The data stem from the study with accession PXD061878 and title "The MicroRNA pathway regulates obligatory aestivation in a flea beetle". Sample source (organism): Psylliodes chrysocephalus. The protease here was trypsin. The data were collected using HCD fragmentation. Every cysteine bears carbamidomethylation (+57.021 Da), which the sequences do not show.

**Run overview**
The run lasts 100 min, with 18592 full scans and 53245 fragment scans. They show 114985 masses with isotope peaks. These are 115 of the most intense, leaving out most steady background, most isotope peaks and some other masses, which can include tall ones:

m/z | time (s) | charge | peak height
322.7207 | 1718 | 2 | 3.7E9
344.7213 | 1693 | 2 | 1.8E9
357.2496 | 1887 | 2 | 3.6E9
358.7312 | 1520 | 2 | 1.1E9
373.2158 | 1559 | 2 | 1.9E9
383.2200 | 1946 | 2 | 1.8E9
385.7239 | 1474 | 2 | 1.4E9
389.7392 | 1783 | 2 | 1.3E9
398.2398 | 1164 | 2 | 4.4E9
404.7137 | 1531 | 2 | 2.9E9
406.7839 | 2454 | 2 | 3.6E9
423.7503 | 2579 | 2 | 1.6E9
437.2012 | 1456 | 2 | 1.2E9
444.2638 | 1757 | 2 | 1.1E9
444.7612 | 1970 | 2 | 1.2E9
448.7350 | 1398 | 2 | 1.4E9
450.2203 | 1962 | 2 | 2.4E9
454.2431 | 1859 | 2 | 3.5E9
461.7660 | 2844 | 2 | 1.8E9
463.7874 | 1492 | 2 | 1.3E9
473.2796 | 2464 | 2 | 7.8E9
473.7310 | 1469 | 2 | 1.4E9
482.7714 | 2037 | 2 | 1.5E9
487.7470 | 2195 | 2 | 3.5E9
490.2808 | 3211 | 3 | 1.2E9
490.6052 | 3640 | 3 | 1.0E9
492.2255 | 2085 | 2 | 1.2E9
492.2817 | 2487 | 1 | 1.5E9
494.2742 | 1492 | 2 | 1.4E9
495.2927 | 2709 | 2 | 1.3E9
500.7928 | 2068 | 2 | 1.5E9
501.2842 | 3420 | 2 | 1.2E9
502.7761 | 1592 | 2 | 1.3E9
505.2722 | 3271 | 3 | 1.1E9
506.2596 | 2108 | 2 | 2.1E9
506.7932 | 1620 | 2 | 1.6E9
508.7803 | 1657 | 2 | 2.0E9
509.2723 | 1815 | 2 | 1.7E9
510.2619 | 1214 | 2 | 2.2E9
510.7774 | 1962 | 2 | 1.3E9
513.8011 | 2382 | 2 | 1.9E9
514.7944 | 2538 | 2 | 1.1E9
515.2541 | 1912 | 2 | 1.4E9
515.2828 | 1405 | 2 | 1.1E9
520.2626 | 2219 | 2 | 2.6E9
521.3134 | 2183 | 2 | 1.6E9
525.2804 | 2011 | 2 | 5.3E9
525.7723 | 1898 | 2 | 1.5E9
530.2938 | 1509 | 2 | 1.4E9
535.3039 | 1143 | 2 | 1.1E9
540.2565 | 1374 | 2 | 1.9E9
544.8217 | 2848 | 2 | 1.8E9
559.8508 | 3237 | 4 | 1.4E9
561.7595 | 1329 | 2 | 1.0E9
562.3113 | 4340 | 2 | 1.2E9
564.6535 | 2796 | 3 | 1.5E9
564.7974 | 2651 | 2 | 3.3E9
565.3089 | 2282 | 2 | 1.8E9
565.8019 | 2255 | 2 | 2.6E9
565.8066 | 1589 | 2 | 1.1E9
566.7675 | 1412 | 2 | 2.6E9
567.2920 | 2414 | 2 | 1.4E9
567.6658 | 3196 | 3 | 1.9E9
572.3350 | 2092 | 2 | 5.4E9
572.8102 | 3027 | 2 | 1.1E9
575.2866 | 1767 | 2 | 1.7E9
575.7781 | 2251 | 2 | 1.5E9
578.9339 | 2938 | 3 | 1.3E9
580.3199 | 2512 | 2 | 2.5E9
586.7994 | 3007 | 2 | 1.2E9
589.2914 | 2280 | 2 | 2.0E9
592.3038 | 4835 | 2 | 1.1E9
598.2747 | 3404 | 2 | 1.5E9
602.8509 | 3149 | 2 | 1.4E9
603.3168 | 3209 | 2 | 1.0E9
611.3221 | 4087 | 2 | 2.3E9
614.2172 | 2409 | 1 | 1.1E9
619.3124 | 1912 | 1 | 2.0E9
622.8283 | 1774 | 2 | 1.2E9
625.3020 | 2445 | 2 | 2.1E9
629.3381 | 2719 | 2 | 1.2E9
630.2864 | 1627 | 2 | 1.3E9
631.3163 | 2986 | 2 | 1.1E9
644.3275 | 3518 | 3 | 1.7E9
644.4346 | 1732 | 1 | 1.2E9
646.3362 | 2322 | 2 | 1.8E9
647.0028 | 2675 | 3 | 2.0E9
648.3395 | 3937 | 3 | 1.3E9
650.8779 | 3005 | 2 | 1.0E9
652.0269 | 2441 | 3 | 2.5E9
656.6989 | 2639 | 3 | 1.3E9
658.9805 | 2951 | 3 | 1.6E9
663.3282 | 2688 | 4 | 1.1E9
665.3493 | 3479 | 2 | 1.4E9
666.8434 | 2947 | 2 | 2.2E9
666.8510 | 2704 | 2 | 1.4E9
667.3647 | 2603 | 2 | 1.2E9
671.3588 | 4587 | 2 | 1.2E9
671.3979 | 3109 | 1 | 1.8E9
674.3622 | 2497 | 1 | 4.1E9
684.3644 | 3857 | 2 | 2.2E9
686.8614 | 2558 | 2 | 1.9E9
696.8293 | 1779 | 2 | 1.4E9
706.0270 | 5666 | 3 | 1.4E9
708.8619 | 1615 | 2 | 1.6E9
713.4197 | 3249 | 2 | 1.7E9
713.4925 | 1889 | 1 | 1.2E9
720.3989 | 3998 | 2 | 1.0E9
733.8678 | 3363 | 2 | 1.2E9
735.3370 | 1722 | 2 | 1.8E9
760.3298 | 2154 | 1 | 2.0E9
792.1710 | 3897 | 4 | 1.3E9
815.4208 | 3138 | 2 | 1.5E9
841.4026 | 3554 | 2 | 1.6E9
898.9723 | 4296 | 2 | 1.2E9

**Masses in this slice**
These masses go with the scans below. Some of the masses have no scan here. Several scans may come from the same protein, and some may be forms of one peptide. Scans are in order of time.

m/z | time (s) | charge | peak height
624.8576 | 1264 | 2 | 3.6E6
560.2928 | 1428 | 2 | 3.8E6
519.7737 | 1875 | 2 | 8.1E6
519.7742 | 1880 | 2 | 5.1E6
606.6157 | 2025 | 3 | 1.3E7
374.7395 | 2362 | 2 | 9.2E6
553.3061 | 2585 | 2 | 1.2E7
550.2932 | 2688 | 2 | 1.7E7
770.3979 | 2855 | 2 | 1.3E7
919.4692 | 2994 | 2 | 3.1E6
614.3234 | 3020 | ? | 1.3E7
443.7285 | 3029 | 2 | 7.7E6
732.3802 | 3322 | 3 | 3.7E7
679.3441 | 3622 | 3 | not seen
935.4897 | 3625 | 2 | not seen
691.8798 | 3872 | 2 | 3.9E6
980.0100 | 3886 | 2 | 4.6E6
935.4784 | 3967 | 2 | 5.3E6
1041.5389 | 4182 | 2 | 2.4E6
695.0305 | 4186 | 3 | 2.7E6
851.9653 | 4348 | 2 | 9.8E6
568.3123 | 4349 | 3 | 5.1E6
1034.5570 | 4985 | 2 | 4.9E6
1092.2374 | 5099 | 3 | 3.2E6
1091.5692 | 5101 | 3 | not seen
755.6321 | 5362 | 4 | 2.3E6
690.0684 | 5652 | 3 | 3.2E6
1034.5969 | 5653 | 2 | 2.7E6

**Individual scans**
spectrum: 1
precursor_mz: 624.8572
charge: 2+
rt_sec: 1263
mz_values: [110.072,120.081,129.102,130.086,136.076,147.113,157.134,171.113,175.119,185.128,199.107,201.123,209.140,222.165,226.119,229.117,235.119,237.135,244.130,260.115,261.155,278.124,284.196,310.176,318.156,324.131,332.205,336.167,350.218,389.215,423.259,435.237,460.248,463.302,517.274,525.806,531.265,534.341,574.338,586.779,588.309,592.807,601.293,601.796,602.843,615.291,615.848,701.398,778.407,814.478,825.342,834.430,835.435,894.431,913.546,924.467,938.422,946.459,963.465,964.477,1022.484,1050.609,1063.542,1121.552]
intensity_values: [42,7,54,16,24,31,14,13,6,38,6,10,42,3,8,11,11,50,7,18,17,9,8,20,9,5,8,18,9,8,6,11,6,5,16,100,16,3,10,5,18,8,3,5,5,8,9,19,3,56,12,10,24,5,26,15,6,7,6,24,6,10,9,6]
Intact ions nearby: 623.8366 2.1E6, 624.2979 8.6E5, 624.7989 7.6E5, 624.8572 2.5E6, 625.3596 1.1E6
Peak labels: 110.072 immonium H; 129.102 y1-H2O; 130.086 y1-NH3; 147.113 y1; 157.134 internal-LA-CO; 171.113 a2; 185.128 internal-LA; 199.107 b2; 209.140 internal-HV-CO; 235.119 internal-PH; 237.135 internal-HV; 244.130 y2-NH3; 261.155 y2; 318.156 b3-H2O; 336.167 b3; 350.218 internal-HVL; 389.215 y4; 435.237 b4; 460.248 y5; 463.302 internal-HVLL; 517.274 y6; 525.806 y11 2+; 574.338 y12 2+; 588.309 y7; 615.848 precursor-H2O 2+; 701.398 y8; 814.478 y9; 913.546 y10; 1050.609 y11
Proposed peptide: TPHVLLAGAGANK
Conf.: very strong, 99%
Alternative assignments: none
Source protein: Uncharacterized protein (PSYICH_LOCUS11277, A0A9P0D297)

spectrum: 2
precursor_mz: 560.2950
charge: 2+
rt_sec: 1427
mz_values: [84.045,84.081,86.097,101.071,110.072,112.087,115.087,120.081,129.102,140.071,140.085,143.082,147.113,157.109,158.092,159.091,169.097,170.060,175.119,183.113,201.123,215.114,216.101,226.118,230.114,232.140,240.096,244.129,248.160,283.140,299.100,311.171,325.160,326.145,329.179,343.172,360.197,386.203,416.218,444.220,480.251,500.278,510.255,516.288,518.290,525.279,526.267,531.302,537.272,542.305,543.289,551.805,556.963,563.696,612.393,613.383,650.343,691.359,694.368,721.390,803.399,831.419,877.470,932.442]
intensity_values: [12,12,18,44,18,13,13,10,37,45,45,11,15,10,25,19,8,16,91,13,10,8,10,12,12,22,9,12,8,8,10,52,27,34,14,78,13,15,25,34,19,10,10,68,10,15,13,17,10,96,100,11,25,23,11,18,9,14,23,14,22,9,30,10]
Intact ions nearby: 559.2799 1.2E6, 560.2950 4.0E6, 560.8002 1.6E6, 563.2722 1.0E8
Peak labels: 84.045 immonium E-H2O; 84.081 immonium K-NH3; 86.097 immonium L/I; 101.071 immonium Q; 115.087 a2; 120.081 immonium F; 129.102 y1-H2O; 143.082 b2; 147.113 y1; 416.218 y7-H2O 2+; 480.251 y8-H2O 2+; 537.272 y4; 650.343 y5; 721.390 y6
Proposed peptide: AAQQALENFK
Conf.: moderate, 80%
Alternative assignments: none
Source protein: Uncharacterized protein (PSYICH_LOCUS11277, A0A9P0D297), if the peptide is right

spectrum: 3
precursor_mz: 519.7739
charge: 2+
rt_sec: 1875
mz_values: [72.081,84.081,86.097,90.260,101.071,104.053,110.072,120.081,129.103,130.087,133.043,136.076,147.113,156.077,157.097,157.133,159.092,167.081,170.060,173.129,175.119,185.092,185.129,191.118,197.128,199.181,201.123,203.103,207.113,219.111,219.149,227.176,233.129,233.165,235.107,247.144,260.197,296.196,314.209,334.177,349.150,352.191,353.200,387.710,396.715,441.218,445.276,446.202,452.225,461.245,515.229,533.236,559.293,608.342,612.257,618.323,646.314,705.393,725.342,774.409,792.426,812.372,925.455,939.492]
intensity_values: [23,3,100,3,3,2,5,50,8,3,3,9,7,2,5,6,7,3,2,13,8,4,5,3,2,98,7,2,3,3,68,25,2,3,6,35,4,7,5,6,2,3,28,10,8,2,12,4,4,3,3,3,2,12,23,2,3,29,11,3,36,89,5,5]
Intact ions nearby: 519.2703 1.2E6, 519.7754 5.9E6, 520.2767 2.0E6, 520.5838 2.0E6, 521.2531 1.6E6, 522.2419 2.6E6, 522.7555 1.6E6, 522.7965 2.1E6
Peak labels: 86.097 immonium L/I; 133.043 immonium C(cam); 136.076 immonium Y; 173.129 internal-IS-CO; 175.119 y1; 199.181 a2; 201.123 internal-IS; 227.176 b2; 296.196 b3-H2O; 314.209 b3; 452.225 y3; 612.257 y4; 725.342 y5; 812.372 y6; 925.455 y7
Proposed peptide: LISICNYR
Conf.: very strong, 99%
Alternative assignments: none
Source protein: Juvenile hormone esterase binding protein (PSYICH_LOCUS15304, A0A9P0DBW0)
Another precursor seems to contribute: VFSPYGQLK (2+, m/z 519.78): 147.113 y1; 247.144 b2; 260.197 y2; 334.177 b3; 445.276 y4; 608.342 y5; 705.393 y6; 792.426 y7; 939.492 y8

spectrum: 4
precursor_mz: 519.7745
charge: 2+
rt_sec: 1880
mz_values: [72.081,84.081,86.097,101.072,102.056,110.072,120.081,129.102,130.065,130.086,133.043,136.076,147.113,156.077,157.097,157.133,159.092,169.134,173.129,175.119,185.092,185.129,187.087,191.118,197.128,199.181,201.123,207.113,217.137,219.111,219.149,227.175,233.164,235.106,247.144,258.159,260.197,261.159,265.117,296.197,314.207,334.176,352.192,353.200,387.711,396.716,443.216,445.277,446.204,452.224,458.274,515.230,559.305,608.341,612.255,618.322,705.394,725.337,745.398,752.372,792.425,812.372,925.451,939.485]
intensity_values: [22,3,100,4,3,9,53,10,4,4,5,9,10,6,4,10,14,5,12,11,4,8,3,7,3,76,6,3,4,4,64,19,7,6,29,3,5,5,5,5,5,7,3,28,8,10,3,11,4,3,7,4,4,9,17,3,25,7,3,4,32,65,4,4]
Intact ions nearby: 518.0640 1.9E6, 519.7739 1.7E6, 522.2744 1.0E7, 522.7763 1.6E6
The same precursor as scan 3 and at about the same time. The peaks in common include that scan's b2, b3, y1, y3, y4, y5, y6 and y7.
Peak labels: 86.097 immonium L/I; 133.043 immonium C(cam); 136.076 immonium Y; 175.119 y1; 199.181 a2; 227.175 b2; 296.197 b3-H2O; 314.207 b3; 452.224 y3; 612.255 y4; 725.337 y5; 812.372 y6; 925.451 y7
Proposed peptide: LISICNYR
Conf.: very strong, 99%
Alternative assignments: none
Source protein: Juvenile hormone esterase binding protein (PSYICH_LOCUS15304, A0A9P0DBW0)
Another precursor seems to contribute: VFSPYGQLK (2+, m/z 519.78): 147.113 y1; 247.144 b2; 260.197 y2; 334.176 b3; 445.277 y4; 608.341 y5; 705.394 y6; 792.425 y7

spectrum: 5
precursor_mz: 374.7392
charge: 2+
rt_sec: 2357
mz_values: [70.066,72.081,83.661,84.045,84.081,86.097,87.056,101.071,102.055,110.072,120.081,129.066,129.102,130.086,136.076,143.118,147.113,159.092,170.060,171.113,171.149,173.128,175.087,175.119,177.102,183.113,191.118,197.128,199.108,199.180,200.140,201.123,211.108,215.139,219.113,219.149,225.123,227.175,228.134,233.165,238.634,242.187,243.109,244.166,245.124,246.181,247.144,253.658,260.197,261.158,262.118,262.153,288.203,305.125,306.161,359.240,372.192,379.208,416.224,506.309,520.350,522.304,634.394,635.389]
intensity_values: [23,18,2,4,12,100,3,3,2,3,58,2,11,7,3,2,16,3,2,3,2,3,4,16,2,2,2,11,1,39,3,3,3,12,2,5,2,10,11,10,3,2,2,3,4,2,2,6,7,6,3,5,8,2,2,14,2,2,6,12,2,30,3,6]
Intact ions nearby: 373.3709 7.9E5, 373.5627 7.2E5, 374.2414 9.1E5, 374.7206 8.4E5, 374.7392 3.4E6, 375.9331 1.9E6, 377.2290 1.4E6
Peak labels: no assignments
Proposed peptide: no reliable match

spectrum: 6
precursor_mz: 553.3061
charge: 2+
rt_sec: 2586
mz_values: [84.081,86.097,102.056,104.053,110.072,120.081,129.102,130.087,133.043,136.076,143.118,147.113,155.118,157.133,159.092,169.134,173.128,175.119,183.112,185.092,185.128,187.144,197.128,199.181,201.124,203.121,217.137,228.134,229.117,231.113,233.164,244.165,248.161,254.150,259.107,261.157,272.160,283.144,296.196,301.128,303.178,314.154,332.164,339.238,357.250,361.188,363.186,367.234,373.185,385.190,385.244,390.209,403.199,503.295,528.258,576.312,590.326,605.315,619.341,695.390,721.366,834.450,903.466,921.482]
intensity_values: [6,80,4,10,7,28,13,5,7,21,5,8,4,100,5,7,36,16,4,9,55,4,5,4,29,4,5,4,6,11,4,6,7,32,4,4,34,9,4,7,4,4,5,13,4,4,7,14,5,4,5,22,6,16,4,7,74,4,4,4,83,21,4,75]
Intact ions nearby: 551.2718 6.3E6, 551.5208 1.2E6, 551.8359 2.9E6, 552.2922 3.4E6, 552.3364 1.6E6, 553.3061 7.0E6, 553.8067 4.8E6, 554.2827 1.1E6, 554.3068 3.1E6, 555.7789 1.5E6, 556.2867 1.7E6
Peak labels: 86.097 immonium L/I; 104.053 immonium M; 157.133 a2; 173.128 internal-LS-CO; 175.119 y1; 183.112 internal-LS-H2O; 185.128 b2; 201.124 internal-LS; 244.165 a3; 254.150 b3-H2O; 272.160 b3; 303.178 y2; 314.154 internal-SLM-H2O; 332.164 internal-SLM; 357.250 a4; 361.188 y6 2+; 367.234 b4-H2O; 373.185 y3-NH3; 385.244 b4; 390.209 y3; 503.295 y4; 590.326 y5; 721.366 y6; 834.450 y7; 903.466 y8-H2O; 921.482 y8
Proposed peptide: ALSLMSLSQR
Conf.: very strong, 99%
Alternative assignments: none
Source protein: Juvenile hormone esterase binding protein (PSYICH_LOCUS15304, A0A9P0DBW0)

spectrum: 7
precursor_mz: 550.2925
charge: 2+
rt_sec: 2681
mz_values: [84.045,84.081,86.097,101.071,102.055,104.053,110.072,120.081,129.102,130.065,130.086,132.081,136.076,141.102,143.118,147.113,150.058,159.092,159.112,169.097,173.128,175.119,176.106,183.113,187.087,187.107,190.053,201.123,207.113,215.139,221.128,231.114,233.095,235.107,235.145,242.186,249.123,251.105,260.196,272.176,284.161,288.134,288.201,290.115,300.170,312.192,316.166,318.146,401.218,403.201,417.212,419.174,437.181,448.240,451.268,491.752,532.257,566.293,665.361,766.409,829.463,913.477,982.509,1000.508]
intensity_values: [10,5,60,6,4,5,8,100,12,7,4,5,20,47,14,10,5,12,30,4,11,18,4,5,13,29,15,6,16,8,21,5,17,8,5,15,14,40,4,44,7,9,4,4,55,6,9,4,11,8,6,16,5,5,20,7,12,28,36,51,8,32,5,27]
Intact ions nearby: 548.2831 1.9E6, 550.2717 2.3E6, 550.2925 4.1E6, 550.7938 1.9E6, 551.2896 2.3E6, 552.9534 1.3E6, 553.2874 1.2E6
Peak labels: 86.097 immonium L/I; 120.081 immonium F; 136.076 immonium Y; 159.112 a2; 169.097 b2-H2O; 173.128 internal-TV-CO; 175.119 y1; 183.113 internal-TV-H2O; 187.107 b2; 201.123 internal-TV; 207.113 internal-SF-CO; 221.128 internal-FT-CO; 231.114 internal-FT-H2O; 235.107 internal-SF; 249.123 internal-FT; 288.201 y2; 316.166 b3-H2O; 417.212 b4-H2O; 448.240 y7-H2O 2+; 451.268 y3; 491.752 y8-H2O 2+; 566.293 y4; 665.361 y5; 766.409 y6; 913.477 y7; 1000.508 y8
Proposed peptide: VSFTVDYIR
Conf.: very strong, 99%
Alternative assignments: none
Source protein: Uncharacterized protein (PSYICH_LOCUS2697, A0A9P0CNP4)

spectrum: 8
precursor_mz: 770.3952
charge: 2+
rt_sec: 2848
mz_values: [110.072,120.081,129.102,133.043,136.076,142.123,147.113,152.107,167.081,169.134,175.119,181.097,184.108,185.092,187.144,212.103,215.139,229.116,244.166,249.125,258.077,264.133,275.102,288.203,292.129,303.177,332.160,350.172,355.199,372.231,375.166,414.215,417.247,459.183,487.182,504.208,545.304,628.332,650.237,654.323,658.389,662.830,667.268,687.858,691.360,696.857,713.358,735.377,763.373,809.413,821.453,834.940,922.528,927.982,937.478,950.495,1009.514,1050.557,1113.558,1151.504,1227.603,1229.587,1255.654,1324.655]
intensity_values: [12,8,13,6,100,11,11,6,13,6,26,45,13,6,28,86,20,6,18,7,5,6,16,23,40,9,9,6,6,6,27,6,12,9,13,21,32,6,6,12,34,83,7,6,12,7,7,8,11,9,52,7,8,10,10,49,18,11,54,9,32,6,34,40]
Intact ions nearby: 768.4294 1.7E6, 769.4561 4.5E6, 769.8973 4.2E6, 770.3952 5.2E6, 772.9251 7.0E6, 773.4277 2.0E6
Peak labels: 136.076 immonium Y; 175.119 y1; 184.108 internal-PN-CO; 187.144 a2; 212.103 internal-PN; 215.139 b2; 288.203 y2; 375.166 internal-PNY; 417.247 y3; 504.208 internal-PNYE; 545.304 y4; 654.323 y10-NH3 2+; 658.389 y5; 662.830 y10 2+; 667.268 internal-PNYEY; 713.358 y11 2+; 821.453 y6; 950.495 y7; 1113.558 y8; 1227.603 y9; 1324.655 y10
Proposed peptide: LTPNYEYIQELR picked at isotope +1
Conf.: strong, 90%
Alternative assignments: none
Source protein: Saccharopine dehydrogenase (NAD(+), L-glutamate-forming) (PSYICH_LOCUS3870, A0A9P0CQT4)

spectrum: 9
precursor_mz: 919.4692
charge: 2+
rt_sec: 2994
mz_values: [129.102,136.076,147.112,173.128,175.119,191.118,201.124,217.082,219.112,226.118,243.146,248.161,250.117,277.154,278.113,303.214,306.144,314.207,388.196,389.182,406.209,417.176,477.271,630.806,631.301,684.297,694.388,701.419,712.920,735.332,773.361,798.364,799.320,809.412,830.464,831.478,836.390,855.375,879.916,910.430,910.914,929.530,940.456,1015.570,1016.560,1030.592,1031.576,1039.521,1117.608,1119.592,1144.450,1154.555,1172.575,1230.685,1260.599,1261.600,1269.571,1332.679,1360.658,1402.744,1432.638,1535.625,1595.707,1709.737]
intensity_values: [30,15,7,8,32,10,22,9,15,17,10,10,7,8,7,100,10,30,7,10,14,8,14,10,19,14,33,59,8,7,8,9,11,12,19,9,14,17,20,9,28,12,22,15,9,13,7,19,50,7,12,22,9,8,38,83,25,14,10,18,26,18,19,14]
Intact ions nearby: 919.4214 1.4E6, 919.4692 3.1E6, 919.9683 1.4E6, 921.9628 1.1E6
Peak labels: 129.102 y1-H2O; 147.112 y1; 191.118 a2; 219.112 b2; 248.161 y2; 306.144 b3; 314.207 internal-LVT; 417.176 b4-H2O; 701.419 y7; 830.464 y8; 929.530 y9; 1117.608 y11; 1230.685 y12; 1402.744 y14
Proposed peptide: FASEN[Deamidated]GISTVEPGSLVTK picked at isotope +1
Conf.: strong, 90%
Alternative assignments: none
Source protein: Uncharacterized protein (PSYICH_LOCUS11277, A0A9P0D297)

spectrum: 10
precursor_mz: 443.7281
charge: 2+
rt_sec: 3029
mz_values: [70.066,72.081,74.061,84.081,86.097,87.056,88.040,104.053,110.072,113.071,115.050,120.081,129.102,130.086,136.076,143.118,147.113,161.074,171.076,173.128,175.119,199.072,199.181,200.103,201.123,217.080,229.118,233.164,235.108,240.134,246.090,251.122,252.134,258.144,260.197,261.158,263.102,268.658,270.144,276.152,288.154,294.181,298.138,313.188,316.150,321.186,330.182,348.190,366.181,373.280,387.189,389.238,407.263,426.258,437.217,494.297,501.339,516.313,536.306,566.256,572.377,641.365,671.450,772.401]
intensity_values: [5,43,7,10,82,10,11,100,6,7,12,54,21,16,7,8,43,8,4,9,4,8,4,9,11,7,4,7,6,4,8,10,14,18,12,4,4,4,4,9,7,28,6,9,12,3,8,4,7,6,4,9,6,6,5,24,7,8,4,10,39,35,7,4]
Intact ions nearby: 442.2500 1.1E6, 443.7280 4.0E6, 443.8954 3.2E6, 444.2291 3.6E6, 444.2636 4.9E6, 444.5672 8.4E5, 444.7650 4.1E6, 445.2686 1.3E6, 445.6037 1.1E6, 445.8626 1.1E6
Peak labels: 84.081 immonium K-NH3; 86.097 immonium L/I; 87.056 a2; 104.053 immonium M; 115.050 b2; 120.081 immonium F; 129.102 y1-H2O; 130.086 y1-NH3; 147.113 y1; 173.128 internal-SI-CO; 201.123 internal-SI; 233.164 internal-IF-CO; 235.108 internal-FS; 246.090 b3; 261.158 internal-IF; 294.181 y2; 321.186 y5 2+; 330.182 internal-FSI-H2O; 348.190 internal-FSI; 407.263 y3; 494.297 y4; 641.365 y5; 772.401 y6
Proposed peptide: GGMFSIFK
Conf.: very strong, 99%
Alternative assignments: none
Source protein: SRP54-type proteins GTP-binding domain-containing protein (PSYICH_LOCUS11466, A0A9P0D5N0)

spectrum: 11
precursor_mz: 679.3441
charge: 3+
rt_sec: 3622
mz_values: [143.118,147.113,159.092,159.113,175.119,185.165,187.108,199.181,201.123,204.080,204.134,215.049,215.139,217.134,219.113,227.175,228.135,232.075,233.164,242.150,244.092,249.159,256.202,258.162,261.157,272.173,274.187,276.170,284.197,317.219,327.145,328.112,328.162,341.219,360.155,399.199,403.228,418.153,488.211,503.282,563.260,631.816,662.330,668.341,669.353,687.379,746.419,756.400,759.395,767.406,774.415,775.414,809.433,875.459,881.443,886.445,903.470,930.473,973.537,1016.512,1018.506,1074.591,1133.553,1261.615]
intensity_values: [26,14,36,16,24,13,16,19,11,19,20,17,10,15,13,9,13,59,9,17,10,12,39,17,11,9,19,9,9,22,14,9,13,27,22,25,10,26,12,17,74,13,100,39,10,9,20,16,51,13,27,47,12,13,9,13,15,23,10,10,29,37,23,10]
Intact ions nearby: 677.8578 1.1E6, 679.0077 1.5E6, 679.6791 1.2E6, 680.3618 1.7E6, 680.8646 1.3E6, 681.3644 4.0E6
Peak labels: 175.119 y1; 258.162 b2-H2O; 274.187 y2; 276.170 b2; 341.219 internal-QLV; 360.155 internal-PFD; 403.228 y3; 488.211 internal-PFDQ; 563.260 y4; 631.816 y10 2+; 662.330 y5; 687.379 b6; 746.419 a7; 756.400 b7-H2O; 774.415 b7; 775.414 y6; 886.445 y7-NH3; 903.470 y7; 1018.506 y8; 1133.553 b10; 1261.615 b11
Proposed peptide: KFPNSISPFDQLVCEVR
Conf.: strong, 90%
Alternative assignments: none
Source protein: Uncharacterized protein (PSYICH_LOCUS2697, A0A9P0CNP4)

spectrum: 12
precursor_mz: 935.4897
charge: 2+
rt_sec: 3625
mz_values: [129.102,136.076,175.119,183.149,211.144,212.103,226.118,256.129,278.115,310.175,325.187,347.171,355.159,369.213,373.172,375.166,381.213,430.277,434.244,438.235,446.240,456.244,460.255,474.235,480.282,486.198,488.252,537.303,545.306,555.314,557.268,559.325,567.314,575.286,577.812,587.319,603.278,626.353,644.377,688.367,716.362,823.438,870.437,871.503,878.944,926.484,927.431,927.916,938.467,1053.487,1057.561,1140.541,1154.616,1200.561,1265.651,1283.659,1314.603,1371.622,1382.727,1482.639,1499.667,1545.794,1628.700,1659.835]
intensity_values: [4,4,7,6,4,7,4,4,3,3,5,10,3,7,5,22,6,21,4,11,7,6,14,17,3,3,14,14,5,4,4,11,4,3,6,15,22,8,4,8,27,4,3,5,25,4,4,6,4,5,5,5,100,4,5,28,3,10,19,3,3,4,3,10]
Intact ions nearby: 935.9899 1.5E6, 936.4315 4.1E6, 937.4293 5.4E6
Peak labels: 136.076 immonium Y; 175.119 y1; 183.149 a2; 211.144 b2; 212.103 internal-PGG; 278.115 internal-GGY; 325.187 b4; 375.166 internal-PGGY; 430.277 y4; 456.244 internal-ENIV; 460.255 a5; 474.235 internal-PGGYV; 488.252 b5; 545.306 y5; 559.325 a6; 577.812 y11 2+; 587.319 b6; 603.278 internal-PGGYVE; 644.377 y6; 688.367 a7; 716.362 b7; 870.437 b9; 871.503 y8; 878.944 y17 2+; 926.484 precursor-H2O 2+; 1057.561 y10; 1154.616 y11; 1265.651 y12-H2O; 1283.659 y12; 1382.727 y13; 1545.794 y14; 1659.835 y16
Proposed peptide: LPGGYVEPGENIVDAAIR
Conf.: very strong, 99%
Alternative assignments: none
Source protein: Nudix hydrolase domain-containing protein (PSYICH_LOCUS1522, A0A9P0G7D2)

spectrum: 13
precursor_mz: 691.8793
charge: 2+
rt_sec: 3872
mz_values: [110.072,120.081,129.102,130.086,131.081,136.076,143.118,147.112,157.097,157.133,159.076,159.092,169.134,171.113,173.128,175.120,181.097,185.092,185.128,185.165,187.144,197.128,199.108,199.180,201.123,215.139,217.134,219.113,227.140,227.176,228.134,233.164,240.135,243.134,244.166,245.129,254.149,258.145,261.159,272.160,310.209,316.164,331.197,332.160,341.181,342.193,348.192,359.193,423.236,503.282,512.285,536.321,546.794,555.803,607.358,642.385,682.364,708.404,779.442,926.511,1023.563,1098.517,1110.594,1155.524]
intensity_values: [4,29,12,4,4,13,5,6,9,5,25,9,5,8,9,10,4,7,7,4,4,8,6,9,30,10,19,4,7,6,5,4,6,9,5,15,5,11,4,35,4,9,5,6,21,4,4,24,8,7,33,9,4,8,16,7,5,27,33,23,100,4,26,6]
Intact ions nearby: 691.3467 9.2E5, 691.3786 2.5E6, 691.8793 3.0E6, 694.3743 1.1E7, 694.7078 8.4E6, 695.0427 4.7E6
Peak labels: 120.081 immonium F; 131.081 a2; 143.118 internal-GL-CO; 157.097 internal-SP-CO; 157.133 internal-AL-CO; 159.076 b2; 171.113 internal-GL; 173.128 internal-LS-CO; 175.120 y1; 185.092 internal-SP; 185.128 internal-AL; 187.144 internal-LT-CO; 197.128 internal-LT-H2O; 201.123 internal-LS; 215.139 internal-LT; 217.134 internal-PF-CO; 219.113 internal-FA; 240.135 internal-GLS-H2O; 244.166 a3; 245.129 internal-PF; 254.149 b3-H2O; 258.145 internal-GLS; 272.160 b3; 316.164 internal-PFA; 331.197 a4; 332.160 internal-SPF; 341.181 b4-H2O; 359.193 b4; 423.236 y3; 503.282 y9-H2O 2+; 512.285 y9 2+; 536.321 y4; 546.794 y10-H2O 2+; 555.803 y10 2+; 607.358 y5; 708.404 y6; 779.442 y7; 926.511 y8; 1023.563 y9; 1110.594 y10
Proposed peptide: TGLSPFATALTFR picked at isotope +1
Conf.: very strong, 99%
Alternative assignments: none
Source protein: FYVE-type domain-containing protein (PSYICH_LOCUS1145, A0A9P0CHZ5)

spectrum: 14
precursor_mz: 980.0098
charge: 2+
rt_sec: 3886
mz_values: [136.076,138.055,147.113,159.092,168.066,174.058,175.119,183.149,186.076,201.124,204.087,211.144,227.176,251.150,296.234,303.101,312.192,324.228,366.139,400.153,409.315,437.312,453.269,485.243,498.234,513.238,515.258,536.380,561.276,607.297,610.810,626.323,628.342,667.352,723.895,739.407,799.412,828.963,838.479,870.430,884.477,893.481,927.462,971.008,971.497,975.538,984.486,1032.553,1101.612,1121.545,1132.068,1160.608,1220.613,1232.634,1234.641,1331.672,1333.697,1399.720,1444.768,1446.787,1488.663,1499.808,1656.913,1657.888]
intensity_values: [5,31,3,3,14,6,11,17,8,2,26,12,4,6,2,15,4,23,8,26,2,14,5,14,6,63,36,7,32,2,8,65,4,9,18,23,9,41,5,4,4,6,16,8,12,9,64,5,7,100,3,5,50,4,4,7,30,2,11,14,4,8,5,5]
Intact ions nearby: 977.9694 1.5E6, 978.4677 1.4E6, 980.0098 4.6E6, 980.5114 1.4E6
Peak labels: 174.058 b1; 175.119 y1; 183.149 internal-PI-CO; 211.144 internal-PI; 227.176 internal-IL; 303.101 b2; 324.228 internal-PIL; 400.153 b3; 437.312 internal-PILL; 453.269 internal-EPIL; 485.243 a4; 498.234 y4-NH3; 513.238 b4; 515.258 y4; 536.380 internal-PILLV; 561.276 y11 2+; 610.810 y12 2+; 626.323 b5; 628.342 y5; 667.352 y13 2+; 723.895 y14 2+; 739.407 b6; 799.412 y7; 828.963 y16 2+; 838.479 b7; 884.477 y17-H2O 2+; 893.481 y17 2+; 927.462 y9; 971.008 precursor-H2O 2+; 971.497 precursor-NH3 2+; 975.538 b8; 984.486 y10; 1032.553 b9; 1121.545 y11; 1160.608 b11; 1220.613 y12; 1331.672 b13; 1333.697 y13; 1444.768 b14; 1446.787 y14; 1656.913 y16
Proposed peptide: [Acetyl]-MEPILLVHGGAGNIPNER
Conf.: very strong, 99%
Alternative assignments: none
Source protein: Uncharacterized protein (PSYICH_LOCUS11277, A0A9P0D297)

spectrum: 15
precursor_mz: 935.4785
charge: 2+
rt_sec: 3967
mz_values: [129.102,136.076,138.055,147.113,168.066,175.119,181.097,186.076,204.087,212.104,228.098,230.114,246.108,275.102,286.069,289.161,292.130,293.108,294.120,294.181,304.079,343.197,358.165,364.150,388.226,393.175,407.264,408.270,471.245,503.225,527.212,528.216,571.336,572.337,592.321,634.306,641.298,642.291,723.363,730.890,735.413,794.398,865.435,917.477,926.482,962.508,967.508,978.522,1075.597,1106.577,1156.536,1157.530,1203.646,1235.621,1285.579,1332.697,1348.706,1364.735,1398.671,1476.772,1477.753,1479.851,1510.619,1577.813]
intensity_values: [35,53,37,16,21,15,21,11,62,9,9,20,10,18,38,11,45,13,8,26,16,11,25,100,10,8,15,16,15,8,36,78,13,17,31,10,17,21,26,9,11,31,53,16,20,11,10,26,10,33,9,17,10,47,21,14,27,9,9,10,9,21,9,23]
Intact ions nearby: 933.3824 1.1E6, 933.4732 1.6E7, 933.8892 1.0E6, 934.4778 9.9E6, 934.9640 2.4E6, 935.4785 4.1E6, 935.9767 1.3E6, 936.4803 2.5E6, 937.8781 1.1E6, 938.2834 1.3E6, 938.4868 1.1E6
Peak labels: 136.076 immonium Y; 175.119 y1; 275.102 b2-NH3; 289.161 y2; 292.130 b2; 343.197 internal-TQL; 393.175 b3; 503.225 b4-H2O; 592.321 y5; 723.363 y6; 794.398 y7; 865.435 y8; 978.522 y9; 1106.577 y10; 1235.621 y11; 1348.706 y12; 1476.772 y13; 1577.813 y14
Proposed peptide: YQTQLEQLAAMGFVNR picked at isotope +1
Conf.: strong, 90%
Alternative assignments: none
Source protein: Ubiquilin-like protein (PSYICH_LOCUS4420, A0A9P0GA81)

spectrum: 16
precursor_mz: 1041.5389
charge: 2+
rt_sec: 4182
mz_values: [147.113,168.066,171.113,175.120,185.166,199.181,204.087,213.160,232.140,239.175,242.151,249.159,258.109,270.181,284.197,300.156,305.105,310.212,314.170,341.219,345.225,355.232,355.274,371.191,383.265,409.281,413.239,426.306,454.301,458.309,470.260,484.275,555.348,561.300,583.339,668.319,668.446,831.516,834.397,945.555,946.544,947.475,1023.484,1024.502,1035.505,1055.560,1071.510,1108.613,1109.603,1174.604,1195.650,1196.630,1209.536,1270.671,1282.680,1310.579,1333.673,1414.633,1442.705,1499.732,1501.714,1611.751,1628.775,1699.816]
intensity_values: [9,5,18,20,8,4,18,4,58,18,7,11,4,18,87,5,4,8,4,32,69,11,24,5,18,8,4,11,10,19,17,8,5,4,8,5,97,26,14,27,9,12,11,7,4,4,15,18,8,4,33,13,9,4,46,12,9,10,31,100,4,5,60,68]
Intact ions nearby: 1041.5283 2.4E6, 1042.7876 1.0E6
Peak labels: 171.113 b2; 175.120 y1; 185.166 internal-LV-CO; 213.160 internal-LV; 232.140 y2; 258.109 internal-AEG; 270.181 internal-GLV; 284.197 b3; 300.156 internal-VAE; 341.219 internal-GLVA; 345.225 y3; 383.265 b4; 413.239 internal-LVAE; 426.306 a5; 454.301 b5; 458.309 y4; 555.348 a6; 583.339 b6; 668.446 y6; 831.516 y7; 945.555 y8; 947.475 y17-H2O 2+; 1108.613 y9; 1195.650 y10; 1282.680 y11; 1414.633 b13; 1442.705 y12; 1499.732 y13; 1611.751 y14-NH3; 1628.775 y14; 1699.816 y15
Proposed peptide: LGLVAEGCSSYNYPLILGR
Conf.: very strong, 99%
Alternative assignments: none
Source protein: Enoyl-CoA hydratase (PSYICH_LOCUS9402, A0A9P0D2G0)

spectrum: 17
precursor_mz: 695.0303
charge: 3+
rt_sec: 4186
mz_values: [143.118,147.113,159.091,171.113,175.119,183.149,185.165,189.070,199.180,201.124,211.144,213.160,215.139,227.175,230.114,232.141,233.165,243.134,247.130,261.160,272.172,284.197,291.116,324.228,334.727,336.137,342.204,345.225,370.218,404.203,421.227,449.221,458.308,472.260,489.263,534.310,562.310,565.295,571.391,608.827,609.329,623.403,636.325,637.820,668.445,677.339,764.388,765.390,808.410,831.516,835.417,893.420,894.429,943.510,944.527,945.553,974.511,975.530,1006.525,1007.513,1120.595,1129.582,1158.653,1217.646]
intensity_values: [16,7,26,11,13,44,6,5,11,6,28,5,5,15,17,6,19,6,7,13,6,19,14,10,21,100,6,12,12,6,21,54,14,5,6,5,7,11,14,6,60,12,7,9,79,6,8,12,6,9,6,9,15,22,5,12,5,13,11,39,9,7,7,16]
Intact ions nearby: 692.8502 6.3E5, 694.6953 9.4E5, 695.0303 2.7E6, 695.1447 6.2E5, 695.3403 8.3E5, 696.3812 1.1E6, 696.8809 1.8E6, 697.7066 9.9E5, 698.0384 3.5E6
Peak labels: 143.118 a2; 171.113 b2; 175.119 y1; 232.141 y2; 284.197 b3; 324.228 internal-PLI; 334.727 y6 2+; 345.225 y3; 458.308 y4; 571.391 y5; 668.445 y6; 831.516 y7; 945.553 y8
Proposed peptide: LGLVAEGCSSYNYPLILGR picked at isotope +1
Conf.: very strong, 99%
Alternative assignments: none
Source protein: Enoyl-CoA hydratase (PSYICH_LOCUS9402, A0A9P0D2G0)

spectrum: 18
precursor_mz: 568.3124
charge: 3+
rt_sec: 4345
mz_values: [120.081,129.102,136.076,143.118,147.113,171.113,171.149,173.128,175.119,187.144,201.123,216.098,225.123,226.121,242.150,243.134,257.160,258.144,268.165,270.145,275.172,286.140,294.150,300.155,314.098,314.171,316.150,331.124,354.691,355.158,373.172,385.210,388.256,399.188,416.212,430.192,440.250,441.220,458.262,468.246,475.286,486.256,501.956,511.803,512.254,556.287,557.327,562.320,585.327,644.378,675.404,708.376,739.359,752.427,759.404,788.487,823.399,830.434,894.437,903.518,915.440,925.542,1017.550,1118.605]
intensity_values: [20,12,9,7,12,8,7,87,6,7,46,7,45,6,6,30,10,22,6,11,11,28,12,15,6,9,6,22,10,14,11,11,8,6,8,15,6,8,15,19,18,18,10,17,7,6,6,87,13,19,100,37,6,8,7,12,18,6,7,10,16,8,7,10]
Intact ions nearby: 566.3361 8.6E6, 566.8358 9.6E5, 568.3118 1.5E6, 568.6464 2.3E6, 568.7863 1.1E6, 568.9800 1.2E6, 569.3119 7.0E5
Peak labels: 129.102 y1-H2O; 143.118 internal-GL-CO; 147.113 y1; 171.113 internal-GL; 173.128 a2; 201.123 b2; 216.098 internal-TN; 242.150 internal-LQ; 257.160 y2-H2O; 258.144 y2-NH3; 275.172 y2; 286.140 internal-LDG; 316.150 b3; 331.124 internal-TND; 355.158 b4-H2O; 373.172 b4; 385.210 internal-DGLV; 388.256 y3; 416.212 internal-SSLQ; 430.192 internal-VTND; 458.262 y4-NH3; 468.246 b5-H2O; 475.286 y4; 486.256 b5; 557.327 a6; 562.320 y5; 585.327 b6; 675.404 y6; 788.487 y7; 903.518 y8; 915.440 b9; 1017.550 y9; 1118.605 y10
Proposed peptide: SLDGLVTNDIISSLQK
Conf.: very strong, 99%
Alternative assignments: none
Source protein: Juvenile hormone esterase binding protein (PSYICH_LOCUS15304, A0A9P0DBW0)

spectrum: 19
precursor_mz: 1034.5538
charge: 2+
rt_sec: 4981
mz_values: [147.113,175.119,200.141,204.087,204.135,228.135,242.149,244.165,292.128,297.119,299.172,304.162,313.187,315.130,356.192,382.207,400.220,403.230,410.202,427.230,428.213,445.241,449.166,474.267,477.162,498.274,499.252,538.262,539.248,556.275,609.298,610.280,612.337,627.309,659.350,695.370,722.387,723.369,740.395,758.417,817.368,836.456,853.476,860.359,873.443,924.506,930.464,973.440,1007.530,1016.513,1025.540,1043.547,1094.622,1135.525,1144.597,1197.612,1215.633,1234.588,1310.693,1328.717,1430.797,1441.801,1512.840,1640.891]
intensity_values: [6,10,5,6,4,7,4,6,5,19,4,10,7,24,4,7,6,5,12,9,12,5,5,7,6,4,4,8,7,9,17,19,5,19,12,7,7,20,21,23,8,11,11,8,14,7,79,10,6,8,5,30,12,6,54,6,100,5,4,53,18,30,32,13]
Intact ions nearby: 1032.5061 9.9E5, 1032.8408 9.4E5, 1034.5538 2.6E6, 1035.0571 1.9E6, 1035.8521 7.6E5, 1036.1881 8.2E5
Peak labels: 175.119 y1; 200.141 internal-NL-CO; 228.135 internal-NL; 242.149 internal-LQ; 297.119 b3-H2O; 299.172 internal-ANL; 304.162 y2; 313.187 internal-LQA; 315.130 b3; 356.192 internal-NLQ; 400.220 a4; 403.230 y3; 410.202 b4-H2O; 427.230 internal-ANLQ; 428.213 b4; 474.267 y4; 538.262 b5-H2O; 539.248 b5-NH3; 556.275 b5; 609.298 b6-H2O; 610.280 b6-NH3; 627.309 b6; 659.350 y6; 722.387 b7-H2O; 723.369 b7-NH3; 740.395 b7; 758.417 y7; 836.456 b8-NH3; 853.476 b8; 873.443 y8; 930.464 y9; 1043.547 y10; 1144.597 y11; 1197.612 y12-H2O; 1215.633 y12; 1310.693 b13; 1328.717 y13; 1441.801 y14; 1512.840 y15; 1640.891 y16
Proposed peptide: EANLQALIATLGDVNAAVER
Conf.: very strong, 99%
Alternative assignments: none
Source protein: Ubiquilin-like protein (PSYICH_LOCUS4420, A0A9P0GA81)

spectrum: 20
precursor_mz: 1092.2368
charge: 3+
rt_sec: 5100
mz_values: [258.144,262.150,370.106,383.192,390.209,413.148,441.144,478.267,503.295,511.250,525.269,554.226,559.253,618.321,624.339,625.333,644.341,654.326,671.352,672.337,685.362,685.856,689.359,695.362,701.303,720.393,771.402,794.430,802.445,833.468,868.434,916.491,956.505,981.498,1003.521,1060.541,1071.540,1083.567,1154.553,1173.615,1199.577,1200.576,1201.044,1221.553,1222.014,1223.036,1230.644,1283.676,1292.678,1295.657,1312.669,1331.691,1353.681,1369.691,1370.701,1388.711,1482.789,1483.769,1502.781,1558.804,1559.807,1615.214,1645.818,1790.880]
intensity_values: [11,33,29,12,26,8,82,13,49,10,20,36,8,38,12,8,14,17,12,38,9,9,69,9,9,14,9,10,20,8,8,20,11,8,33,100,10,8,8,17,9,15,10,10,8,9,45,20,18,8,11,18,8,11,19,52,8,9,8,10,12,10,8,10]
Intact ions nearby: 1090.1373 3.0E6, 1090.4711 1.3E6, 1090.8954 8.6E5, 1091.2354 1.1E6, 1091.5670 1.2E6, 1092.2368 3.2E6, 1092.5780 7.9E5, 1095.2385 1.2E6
Peak labels: 258.144 b3; 262.150 y2; 383.192 internal-PGLD; 390.209 y3; 503.295 y4; 511.250 internal-PGLDQ; 525.269 b6-NH3; 618.321 y5; 671.352 b7-H2O; 672.337 b7-NH3; 685.856 y14-H2O 2+; 689.359 b7; 771.402 y16-NH3 2+; 802.445 y7; 916.491 y8; 956.505 b10; 1003.521 y9; 1060.541 y10; 1071.540 b11; 1173.615 y11; 1230.644 y12; 1283.676 y27-NH3 2+; 1295.657 b13-NH3; 1312.669 b13; 1331.691 y13; 1369.691 b14; 1370.701 y14-H2O; 1388.711 y14; 1482.789 b15; 1483.769 y15-H2O; 1558.804 y16; 1559.807 y16 isotope; 1645.818 y17
Proposed peptide: LGSLGNFPGLDQLGLGSSGLGTGLGSNLADLQSR picked at isotope +3
Conf.: moderate, 80%
Alternative assignments: LGSLGNFPGLDQ[Deamidated]LGLGSSGLGTGLGSNLADLQSR picked at isotope +2 (very weak, 15%)
Source protein: Ubiquilin-like protein (PSYICH_LOCUS4420, A0A9P0GA81)

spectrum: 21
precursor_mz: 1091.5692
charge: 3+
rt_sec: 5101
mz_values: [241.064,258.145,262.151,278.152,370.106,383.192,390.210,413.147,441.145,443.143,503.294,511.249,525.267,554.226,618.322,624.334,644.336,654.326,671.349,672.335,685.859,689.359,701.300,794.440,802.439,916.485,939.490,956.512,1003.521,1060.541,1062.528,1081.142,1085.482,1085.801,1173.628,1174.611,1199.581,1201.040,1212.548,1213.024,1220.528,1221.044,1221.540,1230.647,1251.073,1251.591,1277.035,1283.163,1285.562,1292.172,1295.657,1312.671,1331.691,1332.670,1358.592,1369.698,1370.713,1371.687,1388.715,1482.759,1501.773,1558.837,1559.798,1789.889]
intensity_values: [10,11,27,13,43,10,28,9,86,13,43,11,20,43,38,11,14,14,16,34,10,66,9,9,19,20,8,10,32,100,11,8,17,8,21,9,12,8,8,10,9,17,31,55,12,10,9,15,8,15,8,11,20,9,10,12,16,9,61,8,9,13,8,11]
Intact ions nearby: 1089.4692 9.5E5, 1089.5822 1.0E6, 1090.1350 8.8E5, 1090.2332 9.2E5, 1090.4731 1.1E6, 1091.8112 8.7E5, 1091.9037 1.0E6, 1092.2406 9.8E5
Peak labels: 258.145 b3; 262.151 y2; 383.192 internal-PGLD; 390.210 y3; 503.294 y4; 511.249 internal-PGLDQ; 525.267 b6-NH3; 618.322 y5; 624.334 internal-PGLDQL; 671.349 b7-H2O; 672.335 b7-NH3; 685.859 y14-H2O 2+; 689.359 b7; 802.439 y7; 916.485 y8; 939.490 b10-NH3; 956.512 b10; 1003.521 y9; 1060.541 y10; 1173.628 y11; 1230.647 y12; 1283.163 y27-H2O 2+; 1292.172 y27 2+; 1295.657 b13-NH3; 1312.671 b13; 1331.691 y13; 1369.698 b14; 1370.713 y14-H2O; 1371.687 y14-NH3; 1388.715 y14; 1558.837 y16; 1789.889 y19
Proposed peptide: LGSLGNFPGLDQLGLGSSGLGTGLGSNLADLQSR picked at isotope +1
Conf.: strong, 95%
Alternative assignments: none
Source protein: Ubiquilin-like protein (PSYICH_LOCUS4420, A0A9P0GA81)

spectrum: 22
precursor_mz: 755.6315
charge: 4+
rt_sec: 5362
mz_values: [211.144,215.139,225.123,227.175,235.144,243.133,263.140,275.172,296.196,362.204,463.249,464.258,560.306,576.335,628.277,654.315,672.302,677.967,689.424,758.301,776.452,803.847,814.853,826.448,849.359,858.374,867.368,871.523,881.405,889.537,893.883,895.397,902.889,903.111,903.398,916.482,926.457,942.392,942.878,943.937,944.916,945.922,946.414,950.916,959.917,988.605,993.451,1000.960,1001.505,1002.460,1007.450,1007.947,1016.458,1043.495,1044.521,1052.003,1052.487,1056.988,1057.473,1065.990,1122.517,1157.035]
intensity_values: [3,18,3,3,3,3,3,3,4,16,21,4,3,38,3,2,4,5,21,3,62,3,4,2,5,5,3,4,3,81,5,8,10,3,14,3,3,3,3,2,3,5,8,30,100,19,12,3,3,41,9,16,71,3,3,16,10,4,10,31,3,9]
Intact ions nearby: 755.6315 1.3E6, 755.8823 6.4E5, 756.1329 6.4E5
Peak labels: no assignments
Proposed peptide: none found

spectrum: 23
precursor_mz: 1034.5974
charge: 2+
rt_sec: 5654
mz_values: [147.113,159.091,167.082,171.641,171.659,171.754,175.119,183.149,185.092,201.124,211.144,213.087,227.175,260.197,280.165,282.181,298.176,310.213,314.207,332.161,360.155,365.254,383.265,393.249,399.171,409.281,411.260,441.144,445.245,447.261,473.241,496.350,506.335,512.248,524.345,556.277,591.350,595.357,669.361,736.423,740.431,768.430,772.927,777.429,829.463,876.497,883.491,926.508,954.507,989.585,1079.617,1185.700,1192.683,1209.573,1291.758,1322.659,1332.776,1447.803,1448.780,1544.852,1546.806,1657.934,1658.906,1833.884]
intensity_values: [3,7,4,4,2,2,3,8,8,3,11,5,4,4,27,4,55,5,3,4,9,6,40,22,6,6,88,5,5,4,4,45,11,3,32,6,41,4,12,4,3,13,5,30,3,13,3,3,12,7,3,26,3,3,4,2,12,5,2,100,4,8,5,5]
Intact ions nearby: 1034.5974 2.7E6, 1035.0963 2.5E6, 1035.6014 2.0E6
Peak labels: 147.113 y1; 159.091 immonium W; 167.082 internal-PS-H2O; 183.149 a2; 185.092 internal-PS; 201.124 internal-SL; 211.144 b2; 213.087 internal-PD; 227.175 internal-LL; 260.197 y2; 280.165 b3-H2O; 298.176 b3; 310.213 internal-PVI; 314.207 internal-SLL; 332.161 internal-PSF; 360.155 internal-PDF; 383.265 a4; 393.249 b4-H2O; 409.281 internal-PVIV; 411.260 b4; 445.245 internal-PSFL; 473.241 internal-LPDF; 496.350 a5; 506.335 b5-H2O; 524.345 b5; 556.277 internal-PDFPV; 591.350 y5; 595.357 internal-PVIVW; 669.361 internal-PDFPVI; 736.423 b7; 772.927 y13 2+; 777.429 y6; 829.463 y14 2+; 876.497 y7; 883.491 b8; 989.585 y8; 1079.617 b10; 1185.700 y10; 1291.758 b12; 1332.776 y11; 1447.803 y12; 1544.852 y13; 1657.934 y14
Proposed peptide: LPSLLPDFPVIVWPSFLK
Conf.: very strong, 99%
Alternative assignments: none
Source protein: Juvenile hormone esterase binding protein (PSYICH_LOCUS15304, A0A9P0DBW0)

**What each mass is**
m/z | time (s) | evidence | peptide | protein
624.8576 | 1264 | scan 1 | TPHVLLAGAGANK | Uncharacterized protein (A0A9P0D297)
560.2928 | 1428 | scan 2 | AAQQALENFK (uncertain) | Uncharacterized protein (A0A9P0D297), if the peptide is right
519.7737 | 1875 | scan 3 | LISICNYR | Juvenile hormone esterase binding protein (A0A9P0DBW0)
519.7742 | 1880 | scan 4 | LISICNYR | Juvenile hormone esterase binding protein (A0A9P0DBW0)
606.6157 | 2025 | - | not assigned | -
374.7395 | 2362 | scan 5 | not assigned | -
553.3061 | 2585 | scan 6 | ALSLMSLSQR | Juvenile hormone esterase binding protein (A0A9P0DBW0)
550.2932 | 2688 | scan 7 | VSFTVDYIR | Uncharacterized protein (A0A9P0CNP4)
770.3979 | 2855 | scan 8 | LTPNYEYIQELR picked at isotope +1 | Saccharopine dehydrogenase (NAD(+), L-glutamate-forming) (A0A9P0CQT4)
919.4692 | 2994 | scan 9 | FASEN[Deamidated]GISTVEPGSLVTK picked at isotope +1 | Uncharacterized protein (A0A9P0D297)
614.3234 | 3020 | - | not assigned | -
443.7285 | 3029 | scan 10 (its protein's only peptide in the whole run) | GGMFSIFK | SRP54-type proteins GTP-binding domain-containing protein (A0A9P0D5N0) (rests on one peptide)
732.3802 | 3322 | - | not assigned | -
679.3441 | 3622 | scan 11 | KFPNSISPFDQLVCEVR | Uncharacterized protein (A0A9P0CNP4)
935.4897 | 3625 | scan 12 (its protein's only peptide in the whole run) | LPGGYVEPGENIVDAAIR | Nudix hydrolase domain-containing protein (A0A9P0G7D2) (rests on one peptide)
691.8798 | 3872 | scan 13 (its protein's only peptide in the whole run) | TGLSPFATALTFR picked at isotope +1 | FYVE-type domain-containing protein (A0A9P0CHZ5) (rests on one peptide)
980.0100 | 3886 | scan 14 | [Acetyl]-MEPILLVHGGAGNIPNER | Uncharacterized protein (A0A9P0D297)
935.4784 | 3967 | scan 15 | YQTQLEQLAAMGFVNR picked at isotope +1 | Ubiquilin-like protein (A0A9P0GA81)
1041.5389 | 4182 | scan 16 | LGLVAEGCSSYNYPLILGR | Enoyl-CoA hydratase (A0A9P0D2G0)
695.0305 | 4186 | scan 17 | LGLVAEGCSSYNYPLILGR picked at isotope +1 | Enoyl-CoA hydratase (A0A9P0D2G0)
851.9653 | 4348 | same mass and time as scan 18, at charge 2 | SLDGLVTNDIISSLQK | Juvenile hormone esterase binding protein (A0A9P0DBW0)
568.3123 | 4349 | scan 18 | SLDGLVTNDIISSLQK | Juvenile hormone esterase binding protein (A0A9P0DBW0)
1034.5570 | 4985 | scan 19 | EANLQALIATLGDVNAAVER | Ubiquilin-like protein (A0A9P0GA81)
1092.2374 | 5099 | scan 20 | LGSLGNFPGLDQLGLGSSGLGTGLGSNLADLQSR picked at isotope +3 (uncertain) | Ubiquilin-like protein (A0A9P0GA81)
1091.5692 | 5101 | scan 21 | LGSLGNFPGLDQLGLGSSGLGTGLGSNLADLQSR picked at isotope +1 | Ubiquilin-like protein (A0A9P0GA81)
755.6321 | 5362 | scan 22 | not assigned | -
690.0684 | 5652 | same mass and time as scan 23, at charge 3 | LPSLLPDFPVIVWPSFLK | Juvenile hormone esterase binding protein (A0A9P0DBW0)
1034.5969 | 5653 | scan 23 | LPSLLPDFPVIVWPSFLK | Juvenile hormone esterase binding protein (A0A9P0DBW0)

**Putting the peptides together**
- Scans 1, 9 and 14: 3 peptides of Uncharacterized protein (PSYICH_LOCUS11277, A0A9P0D297). These scans cover residues 32-49 and 142-172 of its 344 residues. Scan 2 may belong here too.
- Scans 3, 4, 6, 18 and 23: 4 peptides of Juvenile hormone esterase binding protein (PSYICH_LOCUS15304, A0A9P0DBW0). These scans cover residues 70-87, 134-159 and 228-235 of its 262 residues.
- Scans 7 and 11: 2 peptides of Uncharacterized protein (PSYICH_LOCUS2697, A0A9P0CNP4). These scans cover residues 241-257 and 342-350 of its 352 residues.
- Scans 15, 19, 20 and 21: 3 peptides of Ubiquilin-like protein (PSYICH_LOCUS4420, A0A9P0GA81). These scans cover residues 132-165 and 526-561 of its 571 residues.